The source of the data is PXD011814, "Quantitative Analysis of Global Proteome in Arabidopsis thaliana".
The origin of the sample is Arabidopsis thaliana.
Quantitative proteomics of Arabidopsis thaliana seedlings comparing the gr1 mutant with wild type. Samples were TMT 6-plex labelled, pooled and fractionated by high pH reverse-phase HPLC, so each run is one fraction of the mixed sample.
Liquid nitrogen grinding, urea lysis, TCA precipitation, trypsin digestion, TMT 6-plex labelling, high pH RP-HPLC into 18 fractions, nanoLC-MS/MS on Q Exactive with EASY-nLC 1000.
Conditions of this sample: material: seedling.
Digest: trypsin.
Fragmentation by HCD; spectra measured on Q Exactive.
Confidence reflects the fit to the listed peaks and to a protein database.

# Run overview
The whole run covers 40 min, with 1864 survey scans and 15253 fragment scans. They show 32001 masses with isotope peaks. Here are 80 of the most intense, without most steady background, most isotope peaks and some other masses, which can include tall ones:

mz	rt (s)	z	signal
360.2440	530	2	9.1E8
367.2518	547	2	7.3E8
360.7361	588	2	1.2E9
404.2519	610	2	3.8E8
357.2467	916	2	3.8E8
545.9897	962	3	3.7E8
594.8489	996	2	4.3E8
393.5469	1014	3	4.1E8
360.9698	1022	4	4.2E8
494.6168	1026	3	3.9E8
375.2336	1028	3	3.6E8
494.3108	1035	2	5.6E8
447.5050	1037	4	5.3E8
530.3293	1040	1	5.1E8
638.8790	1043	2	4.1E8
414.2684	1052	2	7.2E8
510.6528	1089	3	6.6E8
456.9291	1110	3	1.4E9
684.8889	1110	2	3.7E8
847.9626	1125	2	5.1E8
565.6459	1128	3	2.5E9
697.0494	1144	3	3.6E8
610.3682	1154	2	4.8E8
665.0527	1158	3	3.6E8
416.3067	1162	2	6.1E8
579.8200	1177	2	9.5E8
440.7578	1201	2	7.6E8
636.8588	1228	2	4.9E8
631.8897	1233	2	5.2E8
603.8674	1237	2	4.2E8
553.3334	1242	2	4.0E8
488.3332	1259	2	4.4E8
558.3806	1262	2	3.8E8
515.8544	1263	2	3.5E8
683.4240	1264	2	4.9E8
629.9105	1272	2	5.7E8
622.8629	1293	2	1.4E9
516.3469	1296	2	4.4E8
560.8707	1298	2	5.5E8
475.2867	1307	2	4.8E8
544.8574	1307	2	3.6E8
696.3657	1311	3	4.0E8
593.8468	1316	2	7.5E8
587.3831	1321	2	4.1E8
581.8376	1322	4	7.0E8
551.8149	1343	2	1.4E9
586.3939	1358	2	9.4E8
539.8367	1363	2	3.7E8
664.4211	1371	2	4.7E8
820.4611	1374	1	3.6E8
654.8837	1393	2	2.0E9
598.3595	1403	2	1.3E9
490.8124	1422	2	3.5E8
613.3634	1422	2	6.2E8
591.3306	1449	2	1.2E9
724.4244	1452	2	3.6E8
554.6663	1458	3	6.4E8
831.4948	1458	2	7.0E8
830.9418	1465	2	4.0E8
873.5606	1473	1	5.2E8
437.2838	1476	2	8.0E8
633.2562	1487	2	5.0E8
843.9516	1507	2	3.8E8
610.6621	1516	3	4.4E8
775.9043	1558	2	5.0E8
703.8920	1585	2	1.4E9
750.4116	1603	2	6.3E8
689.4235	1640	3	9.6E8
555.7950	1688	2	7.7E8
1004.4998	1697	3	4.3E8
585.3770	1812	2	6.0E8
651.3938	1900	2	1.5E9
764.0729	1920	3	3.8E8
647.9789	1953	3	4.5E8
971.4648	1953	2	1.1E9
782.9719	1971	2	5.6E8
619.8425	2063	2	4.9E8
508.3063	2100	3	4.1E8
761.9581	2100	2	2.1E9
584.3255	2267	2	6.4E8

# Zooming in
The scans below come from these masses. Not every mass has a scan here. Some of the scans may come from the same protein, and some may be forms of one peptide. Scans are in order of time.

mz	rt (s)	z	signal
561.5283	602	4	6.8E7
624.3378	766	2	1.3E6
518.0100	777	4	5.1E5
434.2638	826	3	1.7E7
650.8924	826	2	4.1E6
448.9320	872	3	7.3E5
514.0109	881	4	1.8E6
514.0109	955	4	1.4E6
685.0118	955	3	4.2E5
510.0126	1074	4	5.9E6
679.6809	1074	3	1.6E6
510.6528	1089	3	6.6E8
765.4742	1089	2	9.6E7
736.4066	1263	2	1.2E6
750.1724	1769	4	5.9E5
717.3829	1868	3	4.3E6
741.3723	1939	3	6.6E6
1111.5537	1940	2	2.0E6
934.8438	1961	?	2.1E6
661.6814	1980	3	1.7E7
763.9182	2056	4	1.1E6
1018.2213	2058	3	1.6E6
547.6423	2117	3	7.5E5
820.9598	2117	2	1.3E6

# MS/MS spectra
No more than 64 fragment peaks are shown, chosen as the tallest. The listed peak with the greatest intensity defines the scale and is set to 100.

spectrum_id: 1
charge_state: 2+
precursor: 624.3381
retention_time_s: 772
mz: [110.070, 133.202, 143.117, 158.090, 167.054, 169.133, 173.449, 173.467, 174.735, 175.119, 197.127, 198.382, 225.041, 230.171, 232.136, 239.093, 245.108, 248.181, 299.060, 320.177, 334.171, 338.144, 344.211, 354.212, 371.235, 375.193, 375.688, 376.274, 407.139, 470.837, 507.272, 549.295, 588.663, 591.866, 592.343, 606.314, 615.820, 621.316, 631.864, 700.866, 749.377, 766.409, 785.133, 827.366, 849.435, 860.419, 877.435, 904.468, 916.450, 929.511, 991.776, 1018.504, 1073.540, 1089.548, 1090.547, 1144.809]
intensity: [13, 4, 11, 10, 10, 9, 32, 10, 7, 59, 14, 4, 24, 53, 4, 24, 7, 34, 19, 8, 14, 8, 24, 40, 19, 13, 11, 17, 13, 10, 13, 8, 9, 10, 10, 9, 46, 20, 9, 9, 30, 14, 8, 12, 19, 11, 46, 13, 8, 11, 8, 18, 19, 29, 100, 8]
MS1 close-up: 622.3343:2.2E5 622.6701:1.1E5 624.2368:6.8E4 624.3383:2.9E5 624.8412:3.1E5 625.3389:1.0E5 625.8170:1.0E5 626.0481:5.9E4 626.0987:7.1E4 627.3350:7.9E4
Best candidate: [TMT6plex]-NYNQQPVR - 95%
Annotation: 175.119 y(1), 230.171 whole tag, 615.820 precursor-NH3++, 877.435 b(5), 354.212 y(3)-NH3, 749.377 b(4), 344.211 b(1), 621.316 b(3), 1073.540 b(7), 371.235 y(3), 849.435 a(5), 904.468 y(7), 507.272 b(2), 860.419 b(5)-NH3, 158.090 y(1)-NH3

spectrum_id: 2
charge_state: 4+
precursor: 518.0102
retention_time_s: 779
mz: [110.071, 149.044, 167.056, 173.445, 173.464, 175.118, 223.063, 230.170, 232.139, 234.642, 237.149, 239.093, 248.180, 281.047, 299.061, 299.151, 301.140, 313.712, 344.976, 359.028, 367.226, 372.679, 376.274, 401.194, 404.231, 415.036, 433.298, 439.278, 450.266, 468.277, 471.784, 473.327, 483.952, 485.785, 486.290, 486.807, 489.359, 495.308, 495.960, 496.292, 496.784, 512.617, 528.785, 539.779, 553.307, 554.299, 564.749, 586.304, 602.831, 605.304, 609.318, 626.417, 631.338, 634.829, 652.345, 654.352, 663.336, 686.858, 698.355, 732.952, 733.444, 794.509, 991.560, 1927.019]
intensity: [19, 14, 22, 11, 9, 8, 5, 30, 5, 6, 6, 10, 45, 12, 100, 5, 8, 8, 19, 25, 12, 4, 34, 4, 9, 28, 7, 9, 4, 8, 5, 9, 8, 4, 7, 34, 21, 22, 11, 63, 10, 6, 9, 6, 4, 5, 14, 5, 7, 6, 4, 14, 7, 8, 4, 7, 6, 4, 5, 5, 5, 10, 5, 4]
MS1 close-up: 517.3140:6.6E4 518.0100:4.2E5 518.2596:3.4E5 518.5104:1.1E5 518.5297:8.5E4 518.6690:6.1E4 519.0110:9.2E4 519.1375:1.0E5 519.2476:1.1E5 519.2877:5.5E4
Best candidate: [TMT6plex]-HTM[Oxidation]EGPDDM[Oxidation]PAHIK[TMT6plex] - 99%
Annotation: 376.274 y(1), 230.170 whole tag, 489.359 y(2), 110.071 immonium H, 564.749 b(8)++, 626.417 y(3), 367.226 b(1), 794.509 y(5), 528.785 y(7)++, 634.829 y(9)++, 468.277 b(2), 313.712 y(3)++, 631.338 y(10)-CH4SO++, 602.831 y(9)-CH4SO++, 663.336 y(10)++, 234.642 b(2)++, 586.304 y(8)++, 299.151 b(3)-H2O++, 554.299 y(8)-CH4SO++, 401.194 b(5)++, 372.679 b(4)++, 450.266 b(2)-H2O

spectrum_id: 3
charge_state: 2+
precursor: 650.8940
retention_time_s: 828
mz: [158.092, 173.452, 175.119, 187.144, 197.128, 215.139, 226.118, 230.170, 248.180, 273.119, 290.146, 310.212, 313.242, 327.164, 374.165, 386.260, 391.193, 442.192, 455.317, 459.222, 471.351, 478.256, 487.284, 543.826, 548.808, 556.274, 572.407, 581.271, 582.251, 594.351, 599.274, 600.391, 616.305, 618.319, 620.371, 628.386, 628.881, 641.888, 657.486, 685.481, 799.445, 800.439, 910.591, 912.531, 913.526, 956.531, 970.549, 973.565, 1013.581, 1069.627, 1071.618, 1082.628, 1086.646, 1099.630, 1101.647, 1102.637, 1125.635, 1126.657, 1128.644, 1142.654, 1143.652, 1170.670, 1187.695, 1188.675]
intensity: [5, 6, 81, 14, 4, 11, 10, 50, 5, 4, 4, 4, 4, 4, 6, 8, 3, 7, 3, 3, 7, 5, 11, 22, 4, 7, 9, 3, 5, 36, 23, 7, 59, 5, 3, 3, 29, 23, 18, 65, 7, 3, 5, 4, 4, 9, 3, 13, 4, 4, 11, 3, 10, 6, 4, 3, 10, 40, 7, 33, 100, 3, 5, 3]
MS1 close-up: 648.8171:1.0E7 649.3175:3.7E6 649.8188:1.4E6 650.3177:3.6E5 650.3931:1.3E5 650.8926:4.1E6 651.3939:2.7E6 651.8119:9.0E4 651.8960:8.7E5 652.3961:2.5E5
Best candidate: ITIK[TMT6plex]PQTDR - 99%
Annotation: 175.119 y(1), 685.481 b(4), 616.305 y(5), 230.170 whole tag, 1126.657 b(8), 594.351 y(8)++, 641.888 precursor-H2O++, 599.274 y(5)-NH3, 543.826 y(7)++, 657.486 a(4), 187.144 a(2), 973.565 y(6), 487.284 y(6)++, 215.139 b(2), 1086.646 y(7), 226.118 int. PQ, 956.531 y(6)-NH3, 442.192 int. PQTD, 471.351 int. IK[TMT6plex], 374.165 y(3)-NH3, 1187.695 y(8), 910.591 b(6), 158.092 y(1)-NH3, 327.164 int. PQT, 197.128 b(2)-H2O, 1069.627 y(7)-NH3, 290.146 y(2), 273.119 y(2)-NH3, 310.212 b(3)-H2O, 455.317 int. K[TMT6plex]P, 391.193 y(3), 1170.670 y(8)-NH3

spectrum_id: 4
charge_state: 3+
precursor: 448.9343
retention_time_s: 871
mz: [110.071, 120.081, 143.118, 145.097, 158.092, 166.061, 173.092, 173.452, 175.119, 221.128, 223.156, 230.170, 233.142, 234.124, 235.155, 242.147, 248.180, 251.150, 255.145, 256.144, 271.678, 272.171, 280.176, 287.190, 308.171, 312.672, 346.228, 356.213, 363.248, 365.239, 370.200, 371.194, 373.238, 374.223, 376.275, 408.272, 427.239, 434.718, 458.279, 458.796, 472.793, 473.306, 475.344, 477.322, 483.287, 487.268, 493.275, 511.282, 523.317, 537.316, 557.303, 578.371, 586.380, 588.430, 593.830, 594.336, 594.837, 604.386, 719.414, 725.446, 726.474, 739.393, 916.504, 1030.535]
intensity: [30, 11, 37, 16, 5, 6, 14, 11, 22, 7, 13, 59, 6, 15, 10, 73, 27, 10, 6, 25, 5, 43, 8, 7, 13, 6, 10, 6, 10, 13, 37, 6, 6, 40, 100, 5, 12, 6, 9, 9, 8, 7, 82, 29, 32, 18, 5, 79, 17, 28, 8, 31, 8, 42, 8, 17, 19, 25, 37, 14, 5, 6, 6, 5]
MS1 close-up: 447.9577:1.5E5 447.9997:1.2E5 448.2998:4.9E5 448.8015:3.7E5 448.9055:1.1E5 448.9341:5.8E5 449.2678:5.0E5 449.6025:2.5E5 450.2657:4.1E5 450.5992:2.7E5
Best candidate: [TMT6plex]-IDK[TMT6plex]EEPR - 75%
Annotation: 230.170 whole tag, 272.171 y(2), 537.316 b(5)++, 175.119 y(1), 458.279 b(2), 472.793 b(4)++, 255.145 y(2)-NH3, 408.272 b(3)++, 158.092 y(1)-NH3
Likely co-fragmented peptide: [TMT6plex]-GSHLDEVK[TMT6plex] (3+, m/z 448.26): 374.223 b(2), 376.275 y(1), 475.344 y(2), 511.282 b(3), 604.386 y(3), 719.414 y(4), 739.393 b(5)

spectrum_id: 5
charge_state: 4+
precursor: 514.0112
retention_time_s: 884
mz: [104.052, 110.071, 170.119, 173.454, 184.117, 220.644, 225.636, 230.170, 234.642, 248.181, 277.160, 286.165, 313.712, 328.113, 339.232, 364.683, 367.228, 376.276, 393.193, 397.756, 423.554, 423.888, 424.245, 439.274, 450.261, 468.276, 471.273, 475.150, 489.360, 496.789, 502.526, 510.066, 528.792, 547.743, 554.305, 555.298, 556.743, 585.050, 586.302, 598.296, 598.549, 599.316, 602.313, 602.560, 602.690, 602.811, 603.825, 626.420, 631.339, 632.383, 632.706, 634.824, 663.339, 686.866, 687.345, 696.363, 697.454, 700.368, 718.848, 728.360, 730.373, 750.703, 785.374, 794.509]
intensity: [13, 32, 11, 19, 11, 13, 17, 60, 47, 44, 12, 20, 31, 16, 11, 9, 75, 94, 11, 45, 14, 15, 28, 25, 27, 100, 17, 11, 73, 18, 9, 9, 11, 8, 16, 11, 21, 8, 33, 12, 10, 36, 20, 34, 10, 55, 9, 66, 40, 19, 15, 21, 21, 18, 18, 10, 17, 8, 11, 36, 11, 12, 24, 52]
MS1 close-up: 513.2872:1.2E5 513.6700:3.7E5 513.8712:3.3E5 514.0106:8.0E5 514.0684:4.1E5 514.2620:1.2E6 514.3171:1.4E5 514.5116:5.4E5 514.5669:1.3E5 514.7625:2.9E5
Compared with scan 2, this peptide measures about 16.00 Da lighter. Recurring here: scan 2's y(2), y(3), y(3)++, y(5), y(7)++, y(8)++, y(9)++ and y(10)++. Shifted by that mass, divided by the ion's charge: that scan's b(4)++ to 364.683, b(5)++ to 393.193, b(8)++ to 556.743.
Best candidate: [TMT6plex]-HTMEGPDDM[Oxidation]PAHIK[TMT6plex] - 99%
Annotation: 468.276 b(2), 376.276 y(1), 367.228 b(1), 489.360 y(2), 626.420 y(3), 230.170 whole tag, 794.509 y(5), 234.642 b(2)++, 397.756 y(5)++, 631.339 y(10)-CH4SO++, 599.316 b(3), 728.360 b(4), 586.302 y(8)++, 110.071 immonium H, 313.712 y(3)++, 450.261 b(2)-H2O, 439.274 y(6)-CH4SO++, 785.374 b(5), 556.743 b(8)++, 663.339 y(10)++, 634.824 y(9)++, 496.789 y(7)-CH4SO++, 697.454 y(4), 225.636 b(2)-H2O++, 471.273 y(6)++, 554.305 y(8)-CH4SO++, 328.113 int. PDD, 423.888 y(9)+++ M+1, 423.554 y(9)+++, 104.052 immonium M, 718.848 y(11)-H2O++, 475.150 int. PDDM[Oxidation], 528.792 y(7)++, 393.193 b(5)++, 184.117 b(1)++, 339.232 a(1), 364.683 b(4)++, 700.368 a(4), 547.743 b(8)-H2O++

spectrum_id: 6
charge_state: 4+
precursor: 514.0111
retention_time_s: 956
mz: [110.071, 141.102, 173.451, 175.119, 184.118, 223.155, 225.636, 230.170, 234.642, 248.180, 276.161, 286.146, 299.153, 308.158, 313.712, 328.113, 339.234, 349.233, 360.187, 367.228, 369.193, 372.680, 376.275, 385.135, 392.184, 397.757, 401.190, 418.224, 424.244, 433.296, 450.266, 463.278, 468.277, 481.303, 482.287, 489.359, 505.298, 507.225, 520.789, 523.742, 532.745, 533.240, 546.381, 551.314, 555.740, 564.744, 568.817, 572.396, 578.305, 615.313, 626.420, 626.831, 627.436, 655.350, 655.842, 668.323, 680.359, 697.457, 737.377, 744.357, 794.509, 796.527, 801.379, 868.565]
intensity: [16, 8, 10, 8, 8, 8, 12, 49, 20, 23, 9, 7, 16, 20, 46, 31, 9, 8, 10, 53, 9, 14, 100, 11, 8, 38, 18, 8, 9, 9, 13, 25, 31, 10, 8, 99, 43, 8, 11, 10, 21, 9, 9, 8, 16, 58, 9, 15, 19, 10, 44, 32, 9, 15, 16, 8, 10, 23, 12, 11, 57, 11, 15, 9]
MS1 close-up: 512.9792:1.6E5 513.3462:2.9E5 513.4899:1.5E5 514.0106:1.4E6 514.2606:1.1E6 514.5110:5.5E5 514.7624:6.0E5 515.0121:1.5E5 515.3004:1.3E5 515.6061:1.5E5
Same precursor as scan 5. A modification may sit on another residue here, which would move the fragments between the two sites. Recurring here: that scan's b(2)++, y(1), y(2), y(3), y(3)++, y(4), y(5) and y(5)++.
Best candidate: [TMT6plex]-HTM[Oxidation]EGPDDMPAHIK[TMT6plex] - 99%
Annotation: 376.275 y(1), 489.359 y(2), 564.744 b(8)++, 794.509 y(5), 367.228 b(1), 230.170 whole tag, 313.712 y(3)++, 626.420 y(3), 397.757 y(5)++, 626.831 y(9)++, 328.113 int. PDD, 468.277 b(2), 463.278 y(6)++, 697.457 y(4), 234.642 b(2)++, 308.158 b(3)++, 578.305 y(8)++, 401.190 b(5)++, 299.153 b(3)-H2O++, 110.071 immonium H, 555.740 b(8)-H2O++, 801.379 b(5), 655.350 y(10)++, 372.680 b(4)++, 450.266 b(2)-H2O, 225.636 b(2)-H2O++, 737.377 b(5)-CH4SO, 385.135 int. GPDD, 744.357 b(4), 520.789 y(7)++, 680.359 b(4)-CH4SO, 615.313 b(3), 339.234 a(1), 184.118 b(1)++, 418.224 y(9)+++, 507.225 b(7)++, 551.314 b(3)-CH4SO, 392.184 b(5)-H2O++, 349.233 y(4)++

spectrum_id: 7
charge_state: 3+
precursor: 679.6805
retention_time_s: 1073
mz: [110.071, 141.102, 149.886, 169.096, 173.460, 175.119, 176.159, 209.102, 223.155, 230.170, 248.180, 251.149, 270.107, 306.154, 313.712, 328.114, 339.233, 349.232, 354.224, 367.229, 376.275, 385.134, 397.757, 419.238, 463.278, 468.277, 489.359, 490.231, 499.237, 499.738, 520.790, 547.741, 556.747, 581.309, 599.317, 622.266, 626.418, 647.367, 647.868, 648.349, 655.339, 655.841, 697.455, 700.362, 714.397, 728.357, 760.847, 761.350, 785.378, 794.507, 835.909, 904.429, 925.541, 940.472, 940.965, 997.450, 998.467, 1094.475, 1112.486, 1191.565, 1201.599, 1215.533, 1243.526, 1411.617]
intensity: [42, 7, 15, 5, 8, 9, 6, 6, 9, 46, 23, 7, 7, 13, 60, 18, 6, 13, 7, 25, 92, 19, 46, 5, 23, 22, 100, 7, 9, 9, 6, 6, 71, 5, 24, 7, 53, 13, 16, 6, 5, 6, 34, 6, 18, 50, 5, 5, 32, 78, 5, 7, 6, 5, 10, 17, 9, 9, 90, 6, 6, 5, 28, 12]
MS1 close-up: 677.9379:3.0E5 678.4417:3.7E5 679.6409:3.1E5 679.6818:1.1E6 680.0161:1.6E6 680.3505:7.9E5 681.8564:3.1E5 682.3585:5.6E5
Relative to scan 6, the neutral mass is about 16.00 Da lighter. Shared peaks include that scan's y(3)++, y(4), y(4)++, y(5), y(5)++, y(6)++, y(7)++ and y(10)++. Moved by the same mass, divided by the ion's charge: that scan's b(3) to 599.317, b(4) to 728.357, b(5) to 785.378, b(7)++ to 499.237, b(8)++ to 556.747.
Best candidate: [TMT6plex]-HTMEGPDDMPAHIK[TMT6plex] - 99%
Annotation: 489.359 y(2), 376.275 y(1), 1112.486 b(8), 794.507 y(5), 556.747 b(8)++, 313.712 y(3)++, 626.418 y(3), 728.357 b(4), 397.757 y(5)++, 230.170 whole tag, 110.071 immonium H, 697.455 y(4), 785.378 b(5), 1243.526 b(9), 367.229 b(1), 599.317 b(3), 463.278 y(6)++, 468.277 b(2), 385.134 int. GPDD, 328.114 int. PDD, 997.450 b(7), 306.154 int. PAH, 349.232 y(4)++, 1411.617 b(11), 1094.475 b(8)-H2O, 499.738 b(7)++ M+1, 223.155 int. HI-CO, 499.237 b(7)++, 622.266 b(9)++, 251.149 int. HI, 270.107 int. GPD, 490.231 b(7)-H2O++, 141.102 int. PA-CO, 700.362 a(4), 925.541 y(6), 547.741 b(8)-H2O++, 339.233 a(1), 209.102 int. AH, 520.790 y(7)++, 655.841 y(10)++ M+1, 169.096 int. PA, 581.309 b(3)-H2O, 419.238 int. PAHI, 1215.533 a(9), 655.339 y(10)++, 835.909 y(13)++

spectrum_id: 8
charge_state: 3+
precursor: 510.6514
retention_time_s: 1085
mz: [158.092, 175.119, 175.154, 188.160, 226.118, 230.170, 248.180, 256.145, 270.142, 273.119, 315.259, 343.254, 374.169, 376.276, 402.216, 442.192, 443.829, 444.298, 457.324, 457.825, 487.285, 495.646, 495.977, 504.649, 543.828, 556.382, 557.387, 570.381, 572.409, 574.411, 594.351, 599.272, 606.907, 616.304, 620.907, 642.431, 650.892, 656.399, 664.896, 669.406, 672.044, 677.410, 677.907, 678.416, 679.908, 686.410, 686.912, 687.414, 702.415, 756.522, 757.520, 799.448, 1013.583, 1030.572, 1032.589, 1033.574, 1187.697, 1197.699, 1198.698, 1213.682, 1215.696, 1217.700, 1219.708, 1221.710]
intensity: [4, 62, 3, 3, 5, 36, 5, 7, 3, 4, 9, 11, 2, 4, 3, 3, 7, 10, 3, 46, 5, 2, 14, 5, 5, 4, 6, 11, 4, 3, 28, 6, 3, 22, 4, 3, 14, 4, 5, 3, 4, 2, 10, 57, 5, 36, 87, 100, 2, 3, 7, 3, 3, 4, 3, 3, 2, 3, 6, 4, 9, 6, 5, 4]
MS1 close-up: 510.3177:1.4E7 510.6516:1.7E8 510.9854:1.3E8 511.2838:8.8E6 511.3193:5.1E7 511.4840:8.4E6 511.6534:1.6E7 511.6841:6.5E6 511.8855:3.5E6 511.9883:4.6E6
Compared with scan 3, this peptide measures about 229.16 Da heavier. Shared peaks include that scan's y(1), y(5), y(6)++, y(7)++, y(8) and y(8)++. Shifted by that mass: scan 3's b(2) to 444.298.
Best candidate: [TMT6plex]-ITIK[TMT6plex]PQTDR - 99%
Annotation: 175.119 y(1), 678.416 b(8)++, 457.825 b(4)++, 230.170 whole tag, 594.351 y(8)++, 616.304 y(5), 343.254 b(1), 570.381 b(6)++, 444.298 b(2), 315.259 a(1), 557.387 b(3), 599.272 y(5)-NH3, 504.649 precursor-H2O+++, 543.828 y(7)++, 487.285 y(6)++, 226.118 int. PQ, 158.092 y(1)-NH3, 620.907 b(7)++, 273.119 y(2)-NH3, 442.192 int. PQTD, 1187.697 y(8), 374.169 y(3)-NH3

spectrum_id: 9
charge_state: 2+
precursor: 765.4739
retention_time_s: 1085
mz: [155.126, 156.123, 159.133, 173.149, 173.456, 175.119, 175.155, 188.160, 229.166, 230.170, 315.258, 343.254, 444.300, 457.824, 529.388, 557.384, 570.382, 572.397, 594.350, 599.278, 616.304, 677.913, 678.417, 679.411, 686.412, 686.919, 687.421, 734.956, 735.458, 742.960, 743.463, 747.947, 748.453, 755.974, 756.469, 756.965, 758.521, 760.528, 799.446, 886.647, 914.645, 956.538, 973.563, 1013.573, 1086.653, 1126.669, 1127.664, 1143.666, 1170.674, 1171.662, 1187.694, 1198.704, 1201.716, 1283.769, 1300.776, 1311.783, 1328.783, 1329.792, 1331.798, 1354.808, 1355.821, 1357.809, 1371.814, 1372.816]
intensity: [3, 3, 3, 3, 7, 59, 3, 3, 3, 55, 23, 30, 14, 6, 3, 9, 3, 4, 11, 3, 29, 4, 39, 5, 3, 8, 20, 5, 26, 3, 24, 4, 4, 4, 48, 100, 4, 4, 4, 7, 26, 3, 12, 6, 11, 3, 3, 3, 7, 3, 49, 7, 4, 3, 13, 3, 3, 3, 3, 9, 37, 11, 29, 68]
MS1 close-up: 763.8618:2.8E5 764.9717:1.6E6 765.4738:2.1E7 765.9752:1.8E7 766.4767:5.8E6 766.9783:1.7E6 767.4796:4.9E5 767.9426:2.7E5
Same neutral mass as scan 8, in a different charge state and at about the same time. The peaks in common include that scan's b(3), b(4)++, b(6)++, b(8)++, y(1), y(5), y(8) and y(8)++.
Best candidate: [TMT6plex]-ITIK[TMT6plex]PQTDR - 99%
Annotation: 756.965 precursor-NH3++, 175.119 y(1), 230.170 whole tag, 1187.694 y(8), 756.469 precursor-H2O++, 678.417 b(8)++, 1355.821 b(8), 343.254 b(1), 616.304 y(5), 914.645 b(4), 315.258 a(1), 444.300 b(2), 973.563 y(6), 1086.653 y(7), 594.350 y(8)++, 557.384 b(3), 886.647 a(4), 1170.674 y(8)-NH3, 457.824 b(4)++, 572.397 int. TIK[TMT6plex], 956.538 y(6)-NH3, 599.278 y(5)-NH3, 570.382 b(6)++, 529.388 a(3)

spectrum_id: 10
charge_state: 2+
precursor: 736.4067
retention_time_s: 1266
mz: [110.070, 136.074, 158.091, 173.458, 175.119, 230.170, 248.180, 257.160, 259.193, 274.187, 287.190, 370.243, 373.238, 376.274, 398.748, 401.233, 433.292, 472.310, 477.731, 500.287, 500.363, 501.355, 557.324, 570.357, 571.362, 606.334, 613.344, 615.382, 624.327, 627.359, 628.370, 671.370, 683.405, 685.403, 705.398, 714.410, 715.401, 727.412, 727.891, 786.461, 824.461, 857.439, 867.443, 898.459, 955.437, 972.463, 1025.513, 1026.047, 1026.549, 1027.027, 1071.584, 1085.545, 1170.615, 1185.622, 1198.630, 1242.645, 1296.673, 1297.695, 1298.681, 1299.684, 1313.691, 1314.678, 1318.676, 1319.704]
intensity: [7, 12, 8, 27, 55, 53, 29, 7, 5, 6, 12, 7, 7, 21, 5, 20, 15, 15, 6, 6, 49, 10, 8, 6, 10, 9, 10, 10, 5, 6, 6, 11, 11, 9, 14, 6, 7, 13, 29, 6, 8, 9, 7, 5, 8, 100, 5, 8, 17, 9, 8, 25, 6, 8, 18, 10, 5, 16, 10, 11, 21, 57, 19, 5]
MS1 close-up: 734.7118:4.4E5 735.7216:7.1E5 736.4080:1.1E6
Best candidate: [TMT6plex]-GNVGNGEDILVR - 99%
Annotation: 972.463 b(8), 175.119 y(1), 230.170 whole tag, 500.363 y(4), 727.891 precursor-NH3++, 1085.545 b(9), 401.233 b(2), 1198.630 b(10), 1297.695 b(11), 472.310 a(3), 727.412 precursor-H2O++, 287.190 b(1), 671.370 b(5), 615.382 y(5), 857.439 b(7), 955.437 b(8)-NH3, 1071.584 y(10), 158.091 y(1)-NH3, 557.324 b(4), 1185.622 y(11), 257.160 y(2)-NH3, 370.243 y(3)-NH3, 373.238 a(2), 274.187 y(2), 898.459 y(8)-NH3, 259.193 a(1)

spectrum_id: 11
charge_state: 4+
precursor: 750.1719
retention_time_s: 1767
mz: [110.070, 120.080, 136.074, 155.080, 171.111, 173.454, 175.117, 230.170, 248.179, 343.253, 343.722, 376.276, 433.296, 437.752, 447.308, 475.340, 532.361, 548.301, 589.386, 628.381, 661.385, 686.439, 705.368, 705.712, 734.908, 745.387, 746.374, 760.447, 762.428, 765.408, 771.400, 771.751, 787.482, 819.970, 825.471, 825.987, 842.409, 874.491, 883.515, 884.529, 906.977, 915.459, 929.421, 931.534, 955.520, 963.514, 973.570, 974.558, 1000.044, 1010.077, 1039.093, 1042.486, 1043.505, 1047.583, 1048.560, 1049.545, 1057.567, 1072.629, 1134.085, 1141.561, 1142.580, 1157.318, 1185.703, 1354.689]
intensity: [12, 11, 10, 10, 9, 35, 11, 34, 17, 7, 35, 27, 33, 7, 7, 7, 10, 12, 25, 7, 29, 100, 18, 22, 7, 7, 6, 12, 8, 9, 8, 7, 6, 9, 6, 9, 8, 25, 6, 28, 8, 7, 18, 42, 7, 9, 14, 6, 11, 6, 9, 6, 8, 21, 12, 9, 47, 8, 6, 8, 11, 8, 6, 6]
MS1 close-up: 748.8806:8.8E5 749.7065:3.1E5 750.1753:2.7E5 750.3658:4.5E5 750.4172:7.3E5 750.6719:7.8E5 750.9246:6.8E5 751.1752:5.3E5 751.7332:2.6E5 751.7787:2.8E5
Best candidate: [TMT6plex]-FGNLVNVVIPRPNPDHDPTPGVGK[TMT6plex] - 99%
Annotation: 686.439 y(5), 1057.567 b(17)++, 931.534 b(15)++, 343.722 y(5)++, 230.170 whole tag, 433.296 y(2), 661.385 b(4), 884.529 y(7), 376.276 y(1), 589.386 y(4), 874.491 b(6), 973.570 b(7), 1048.560 b(17)-H2O++, 760.447 b(5), 110.070 immonium H, 548.301 b(3), 1000.044 b(16)++, 120.080 immonium F, 155.080 int. PG, 532.361 y(3), 963.514 y(16)++, 906.977 y(15)++, 1072.629 b(8), 771.400 y(13)-H2O++, 1185.703 b(9), 787.482 y(6)

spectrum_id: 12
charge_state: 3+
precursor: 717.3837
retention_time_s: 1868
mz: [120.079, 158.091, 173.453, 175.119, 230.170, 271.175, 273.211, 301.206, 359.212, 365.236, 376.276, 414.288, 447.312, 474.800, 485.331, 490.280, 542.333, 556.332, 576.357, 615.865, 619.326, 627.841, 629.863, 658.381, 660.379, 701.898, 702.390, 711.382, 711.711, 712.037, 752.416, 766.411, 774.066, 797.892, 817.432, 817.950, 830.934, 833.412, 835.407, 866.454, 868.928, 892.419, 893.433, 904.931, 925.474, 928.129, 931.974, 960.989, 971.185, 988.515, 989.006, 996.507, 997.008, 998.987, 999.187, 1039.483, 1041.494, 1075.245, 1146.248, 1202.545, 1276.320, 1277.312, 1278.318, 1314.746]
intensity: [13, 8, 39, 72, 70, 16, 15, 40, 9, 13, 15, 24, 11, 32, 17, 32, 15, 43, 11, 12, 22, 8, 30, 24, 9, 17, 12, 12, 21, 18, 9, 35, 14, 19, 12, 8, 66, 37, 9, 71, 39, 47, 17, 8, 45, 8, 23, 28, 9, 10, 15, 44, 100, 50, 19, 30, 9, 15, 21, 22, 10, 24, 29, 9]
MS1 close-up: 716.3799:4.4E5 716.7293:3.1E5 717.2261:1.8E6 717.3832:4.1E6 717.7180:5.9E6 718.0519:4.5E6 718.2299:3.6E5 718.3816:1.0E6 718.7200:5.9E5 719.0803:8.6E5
Best candidate: [TMT6plex]-LFEVWRTNQQEAMLR - 65%
Annotation: 175.119 y(1), 866.454 b(12)++, 230.170 whole tag, 830.934 b(11)++, 766.411 b(10)++, 490.280 y(4), 931.974 b(13)++, 619.326 y(5), 711.711 precursor-NH3+++, 271.175 y(2)-NH3, 120.079 immonium F, 702.390 b(9)++, 711.382 precursor-H2O+++, 988.515 b(14)++, 158.091 y(1)-NH3

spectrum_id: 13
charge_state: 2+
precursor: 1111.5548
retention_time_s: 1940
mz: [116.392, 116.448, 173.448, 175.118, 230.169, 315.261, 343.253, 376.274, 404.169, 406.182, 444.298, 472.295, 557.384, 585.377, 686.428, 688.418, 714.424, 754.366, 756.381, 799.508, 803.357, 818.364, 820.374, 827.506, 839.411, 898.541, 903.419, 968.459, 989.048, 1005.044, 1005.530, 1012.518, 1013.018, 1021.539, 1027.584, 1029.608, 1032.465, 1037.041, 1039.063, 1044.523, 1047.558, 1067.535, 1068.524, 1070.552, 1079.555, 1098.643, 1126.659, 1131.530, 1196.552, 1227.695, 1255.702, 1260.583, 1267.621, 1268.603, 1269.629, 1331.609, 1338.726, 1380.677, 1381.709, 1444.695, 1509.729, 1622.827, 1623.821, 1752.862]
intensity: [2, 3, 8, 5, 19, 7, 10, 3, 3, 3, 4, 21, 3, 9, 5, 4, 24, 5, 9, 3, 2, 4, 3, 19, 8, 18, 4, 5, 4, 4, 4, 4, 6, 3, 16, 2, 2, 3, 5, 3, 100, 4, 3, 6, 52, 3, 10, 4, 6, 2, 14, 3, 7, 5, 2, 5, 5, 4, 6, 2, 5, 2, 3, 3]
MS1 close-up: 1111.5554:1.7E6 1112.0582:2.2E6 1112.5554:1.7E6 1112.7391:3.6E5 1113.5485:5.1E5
Best candidate: [TMT6plex]-LELELAEVEM[Oxidation]PGLM[Oxidation]AC[Carbamidomethyl]R - 99%
Annotation: 1079.555 precursor-CH4SO++, 714.424 b(4), 472.295 b(2), 230.169 whole tag, 827.506 b(5), 898.541 b(6), 1027.584 b(7), 1255.702 b(9), 343.253 b(1), 1126.659 b(8), 585.377 b(3), 756.381 y(7)-CH4SO, 315.261 a(1), 175.118 y(1), 1331.609 y(12)-CH4SO, 686.428 a(4), 1338.726 b(10)-CH4SO, 1131.530 y(10)-CH4SO, 903.419 y(8)-CH4SO, 444.298 a(2), 406.182 y(3), 799.508 a(5), 820.374 y(7), 557.384 a(3), 1444.695 y(13)-CH4SO, 1227.695 a(9), 803.357 y(7)-NH3

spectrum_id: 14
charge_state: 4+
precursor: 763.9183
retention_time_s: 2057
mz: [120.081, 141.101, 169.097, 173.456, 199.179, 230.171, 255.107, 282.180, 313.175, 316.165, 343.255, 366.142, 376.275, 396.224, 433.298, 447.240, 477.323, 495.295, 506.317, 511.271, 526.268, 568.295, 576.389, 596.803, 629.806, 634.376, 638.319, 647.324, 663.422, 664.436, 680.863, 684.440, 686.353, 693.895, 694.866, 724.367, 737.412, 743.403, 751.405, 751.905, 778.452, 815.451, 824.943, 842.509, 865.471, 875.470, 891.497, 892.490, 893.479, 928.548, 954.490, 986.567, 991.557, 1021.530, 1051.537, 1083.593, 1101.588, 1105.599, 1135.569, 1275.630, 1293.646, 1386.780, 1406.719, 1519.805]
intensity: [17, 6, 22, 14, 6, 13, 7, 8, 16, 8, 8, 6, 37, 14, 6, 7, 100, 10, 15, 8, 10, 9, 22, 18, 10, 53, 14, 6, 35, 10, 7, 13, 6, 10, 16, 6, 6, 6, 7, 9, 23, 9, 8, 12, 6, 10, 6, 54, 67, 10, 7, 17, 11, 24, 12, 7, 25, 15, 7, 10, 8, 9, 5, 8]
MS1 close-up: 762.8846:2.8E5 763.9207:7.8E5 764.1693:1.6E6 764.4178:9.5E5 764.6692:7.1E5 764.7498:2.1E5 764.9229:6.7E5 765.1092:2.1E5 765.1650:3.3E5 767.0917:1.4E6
Best candidate: [TMT6plex]-LYQMQQNGTLLFPAINVNDSVTK[TMT6plex] - 99%
Annotation: 477.323 y(2), 893.479 b(5), 892.490 y(6), 634.376 b(3), 376.275 y(1), 663.422 y(4), 1021.530 b(6), 778.452 y(5), 169.097 int. PA, 576.389 y(3), 120.081 immonium F, 1105.599 y(8), 506.317 b(2), 396.224 int. PAIN, 230.171 whole tag, 991.557 y(7), 693.895 y(11)++, 875.470 b(5)-H2O, 495.295 int. PAINV, 1275.630 b(9)-H2O, 1386.780 y(11), 815.451 y(13)-NH3++, 1293.646 b(9), 282.180 int. PAI, 1519.805 b(11), 343.255 b(1), 316.165 int. FPA, 1135.569 b(7), 141.101 int. PA-CO, 1406.719 b(10)

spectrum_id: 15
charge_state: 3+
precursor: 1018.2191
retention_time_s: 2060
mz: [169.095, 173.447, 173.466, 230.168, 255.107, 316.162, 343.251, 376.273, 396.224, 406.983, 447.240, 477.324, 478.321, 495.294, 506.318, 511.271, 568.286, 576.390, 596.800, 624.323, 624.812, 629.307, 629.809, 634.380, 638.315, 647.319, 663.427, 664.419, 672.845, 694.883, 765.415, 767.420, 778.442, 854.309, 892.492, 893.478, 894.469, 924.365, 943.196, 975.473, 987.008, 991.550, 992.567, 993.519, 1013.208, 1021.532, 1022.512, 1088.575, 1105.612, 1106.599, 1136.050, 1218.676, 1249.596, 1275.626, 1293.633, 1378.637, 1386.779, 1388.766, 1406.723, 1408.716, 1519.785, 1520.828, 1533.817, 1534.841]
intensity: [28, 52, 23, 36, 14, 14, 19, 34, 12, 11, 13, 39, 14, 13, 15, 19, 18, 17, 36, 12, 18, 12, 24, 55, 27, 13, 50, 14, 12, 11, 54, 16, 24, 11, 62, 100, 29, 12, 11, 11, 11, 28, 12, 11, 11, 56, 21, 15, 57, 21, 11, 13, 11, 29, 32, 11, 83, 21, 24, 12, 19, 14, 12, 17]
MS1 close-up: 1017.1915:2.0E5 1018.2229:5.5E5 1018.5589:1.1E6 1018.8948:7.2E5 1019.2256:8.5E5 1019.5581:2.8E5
Same neutral mass as scan 14, at another charge and at about the same time. Shared peaks include scan 14's y(2), y(3), y(4), y(5), y(6), y(7), y(8) and y(11).
Best candidate: [TMT6plex]-LYQMQQNGTLLFPAINVNDSVTK[TMT6plex] - 99%
Annotation: 893.478 b(5), 1386.779 y(11), 892.492 y(6), 1105.612 y(8), 1021.532 b(6), 634.380 b(3), 765.415 b(4), 663.427 y(4), 477.324 y(2), 230.168 whole tag, 376.273 y(1), 1293.633 b(9), 1275.626 b(9)-H2O, 991.550 y(7), 169.095 int. PA, 778.442 y(5), 1406.723 b(10), 1519.785 b(11), 343.251 b(1), 576.390 y(3), 767.420 y(12)++, 506.318 b(2), 1088.575 y(8)-NH3, 316.162 int. FPA, 478.321 a(2), 1218.676 y(9), 495.294 int. PAINV, 396.224 int. PAIN, 1533.817 y(12)

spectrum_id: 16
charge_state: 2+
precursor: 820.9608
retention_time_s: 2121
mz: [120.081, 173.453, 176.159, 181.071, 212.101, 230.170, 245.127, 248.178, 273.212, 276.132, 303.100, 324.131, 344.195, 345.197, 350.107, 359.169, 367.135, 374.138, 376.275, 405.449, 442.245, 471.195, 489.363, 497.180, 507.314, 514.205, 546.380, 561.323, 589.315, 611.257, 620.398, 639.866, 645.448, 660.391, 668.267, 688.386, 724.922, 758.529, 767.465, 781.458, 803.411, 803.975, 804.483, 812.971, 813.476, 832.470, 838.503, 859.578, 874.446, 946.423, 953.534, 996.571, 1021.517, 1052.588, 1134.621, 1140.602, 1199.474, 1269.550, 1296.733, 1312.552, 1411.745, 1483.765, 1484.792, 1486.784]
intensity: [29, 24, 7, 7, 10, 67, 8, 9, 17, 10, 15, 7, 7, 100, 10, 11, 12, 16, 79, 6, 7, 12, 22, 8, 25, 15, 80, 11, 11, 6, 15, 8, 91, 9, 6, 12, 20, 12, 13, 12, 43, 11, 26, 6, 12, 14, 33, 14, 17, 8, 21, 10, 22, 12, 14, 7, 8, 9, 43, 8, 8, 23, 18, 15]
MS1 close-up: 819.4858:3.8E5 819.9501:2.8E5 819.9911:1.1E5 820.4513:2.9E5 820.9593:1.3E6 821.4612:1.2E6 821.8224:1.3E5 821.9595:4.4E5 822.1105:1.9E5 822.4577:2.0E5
Best candidate: [TMT6plex]-DPFVDAFLMK[TMT6plex] - 99%
Annotation: 345.197 b(1), 376.275 y(1), 230.170 whole tag, 803.411 b(5), 1296.733 y(9), 838.503 y(5), 120.081 immonium F, 507.314 y(2), 1021.517 b(7), 953.534 y(6), 874.446 b(6), 620.398 y(3), 767.465 y(4), 688.386 b(4), 1052.588 y(7), 589.315 b(3), 561.323 a(3), 660.391 a(4), 245.127 int. PF, 442.245 b(2), 344.195 int. PFV

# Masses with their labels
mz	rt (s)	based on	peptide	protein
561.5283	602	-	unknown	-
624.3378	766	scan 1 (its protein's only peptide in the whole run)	[TMT6plex]-NYNQQPVR	F4D11.190 (rests on one peptide)
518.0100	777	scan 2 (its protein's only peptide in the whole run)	[TMT6plex]-HTM[Oxidation]EGPDDM[Oxidation]PAHIK[TMT6plex]	Uncharacterized protein (A0A654EDN6) (rests on one peptide)
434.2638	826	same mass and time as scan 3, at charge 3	ITIK[TMT6plex]PQTDR	SAHH1 (or a close relative)
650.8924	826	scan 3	ITIK[TMT6plex]PQTDR	SAHH1 (or a close relative)
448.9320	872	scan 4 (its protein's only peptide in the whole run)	[TMT6plex]-IDK[TMT6plex]EEPR (uncertain)	At1g60995, if the peptide is right (rests on one peptide)
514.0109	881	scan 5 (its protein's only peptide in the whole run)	[TMT6plex]-HTMEGPDDM[Oxidation]PAHIK[TMT6plex]	Uncharacterized protein (A0A654EDN6) (rests on one peptide)
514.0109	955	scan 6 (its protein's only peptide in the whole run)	[TMT6plex]-HTM[Oxidation]EGPDDMPAHIK[TMT6plex]	Uncharacterized protein (A0A654EDN6) (rests on one peptide)
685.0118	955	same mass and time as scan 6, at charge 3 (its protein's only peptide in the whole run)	[TMT6plex]-HTM[Oxidation]EGPDDMPAHIK[TMT6plex]	Uncharacterized protein (A0A654EDN6) (rests on one peptide)
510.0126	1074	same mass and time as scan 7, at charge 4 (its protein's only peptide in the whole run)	[TMT6plex]-HTMEGPDDMPAHIK[TMT6plex]	Uncharacterized protein (A0A654EDN6) (rests on one peptide)
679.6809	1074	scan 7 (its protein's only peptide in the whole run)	[TMT6plex]-HTMEGPDDMPAHIK[TMT6plex]	Uncharacterized protein (A0A654EDN6) (rests on one peptide)
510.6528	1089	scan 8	[TMT6plex]-ITIK[TMT6plex]PQTDR	SAHH1 (or a close relative)
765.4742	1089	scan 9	[TMT6plex]-ITIK[TMT6plex]PQTDR	SAHH1 (or a close relative)
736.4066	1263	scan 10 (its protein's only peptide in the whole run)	[TMT6plex]-GNVGNGEDILVR	RIBA3 (rests on one peptide)
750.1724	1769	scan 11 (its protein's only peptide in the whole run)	[TMT6plex]-FGNLVNVVIPRPNPDHDPTPGVGK[TMT6plex]	U2AF65B (rests on one peptide)
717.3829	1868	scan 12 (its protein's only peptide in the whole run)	[TMT6plex]-LFEVWRTNQQEAMLR (uncertain)	hypothetical protein (A0A7G2EY89), if the peptide is right (rests on one peptide)
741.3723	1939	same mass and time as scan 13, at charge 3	[TMT6plex]-LELELAEVEM[Oxidation]PGLM[Oxidation]AC[Carbamidomethyl]R	SAHH1
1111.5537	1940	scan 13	[TMT6plex]-LELELAEVEM[Oxidation]PGLM[Oxidation]AC[Carbamidomethyl]R	SAHH1
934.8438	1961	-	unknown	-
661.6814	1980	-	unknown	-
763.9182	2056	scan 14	[TMT6plex]-LYQMQQNGTLLFPAINVNDSVTK[TMT6plex]	SAHH1
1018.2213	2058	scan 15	[TMT6plex]-LYQMQQNGTLLFPAINVNDSVTK[TMT6plex]	SAHH1
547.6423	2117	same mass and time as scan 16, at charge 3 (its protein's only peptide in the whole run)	[TMT6plex]-DPFVDAFLMK[TMT6plex]	RPS19 (rests on one peptide)
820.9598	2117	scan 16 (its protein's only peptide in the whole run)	[TMT6plex]-DPFVDAFLMK[TMT6plex]	RPS19 (rests on one peptide)

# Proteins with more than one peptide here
- Scans 3, 8, 9, 13, 14 and 15: 3 peptides of Adenosylhomocysteinase 1 (SAHH1, O23255). These scans cover residues 27-43, 213-235 and 369-377 of its 485 residues. 1 of the peptides could also come from a close relative.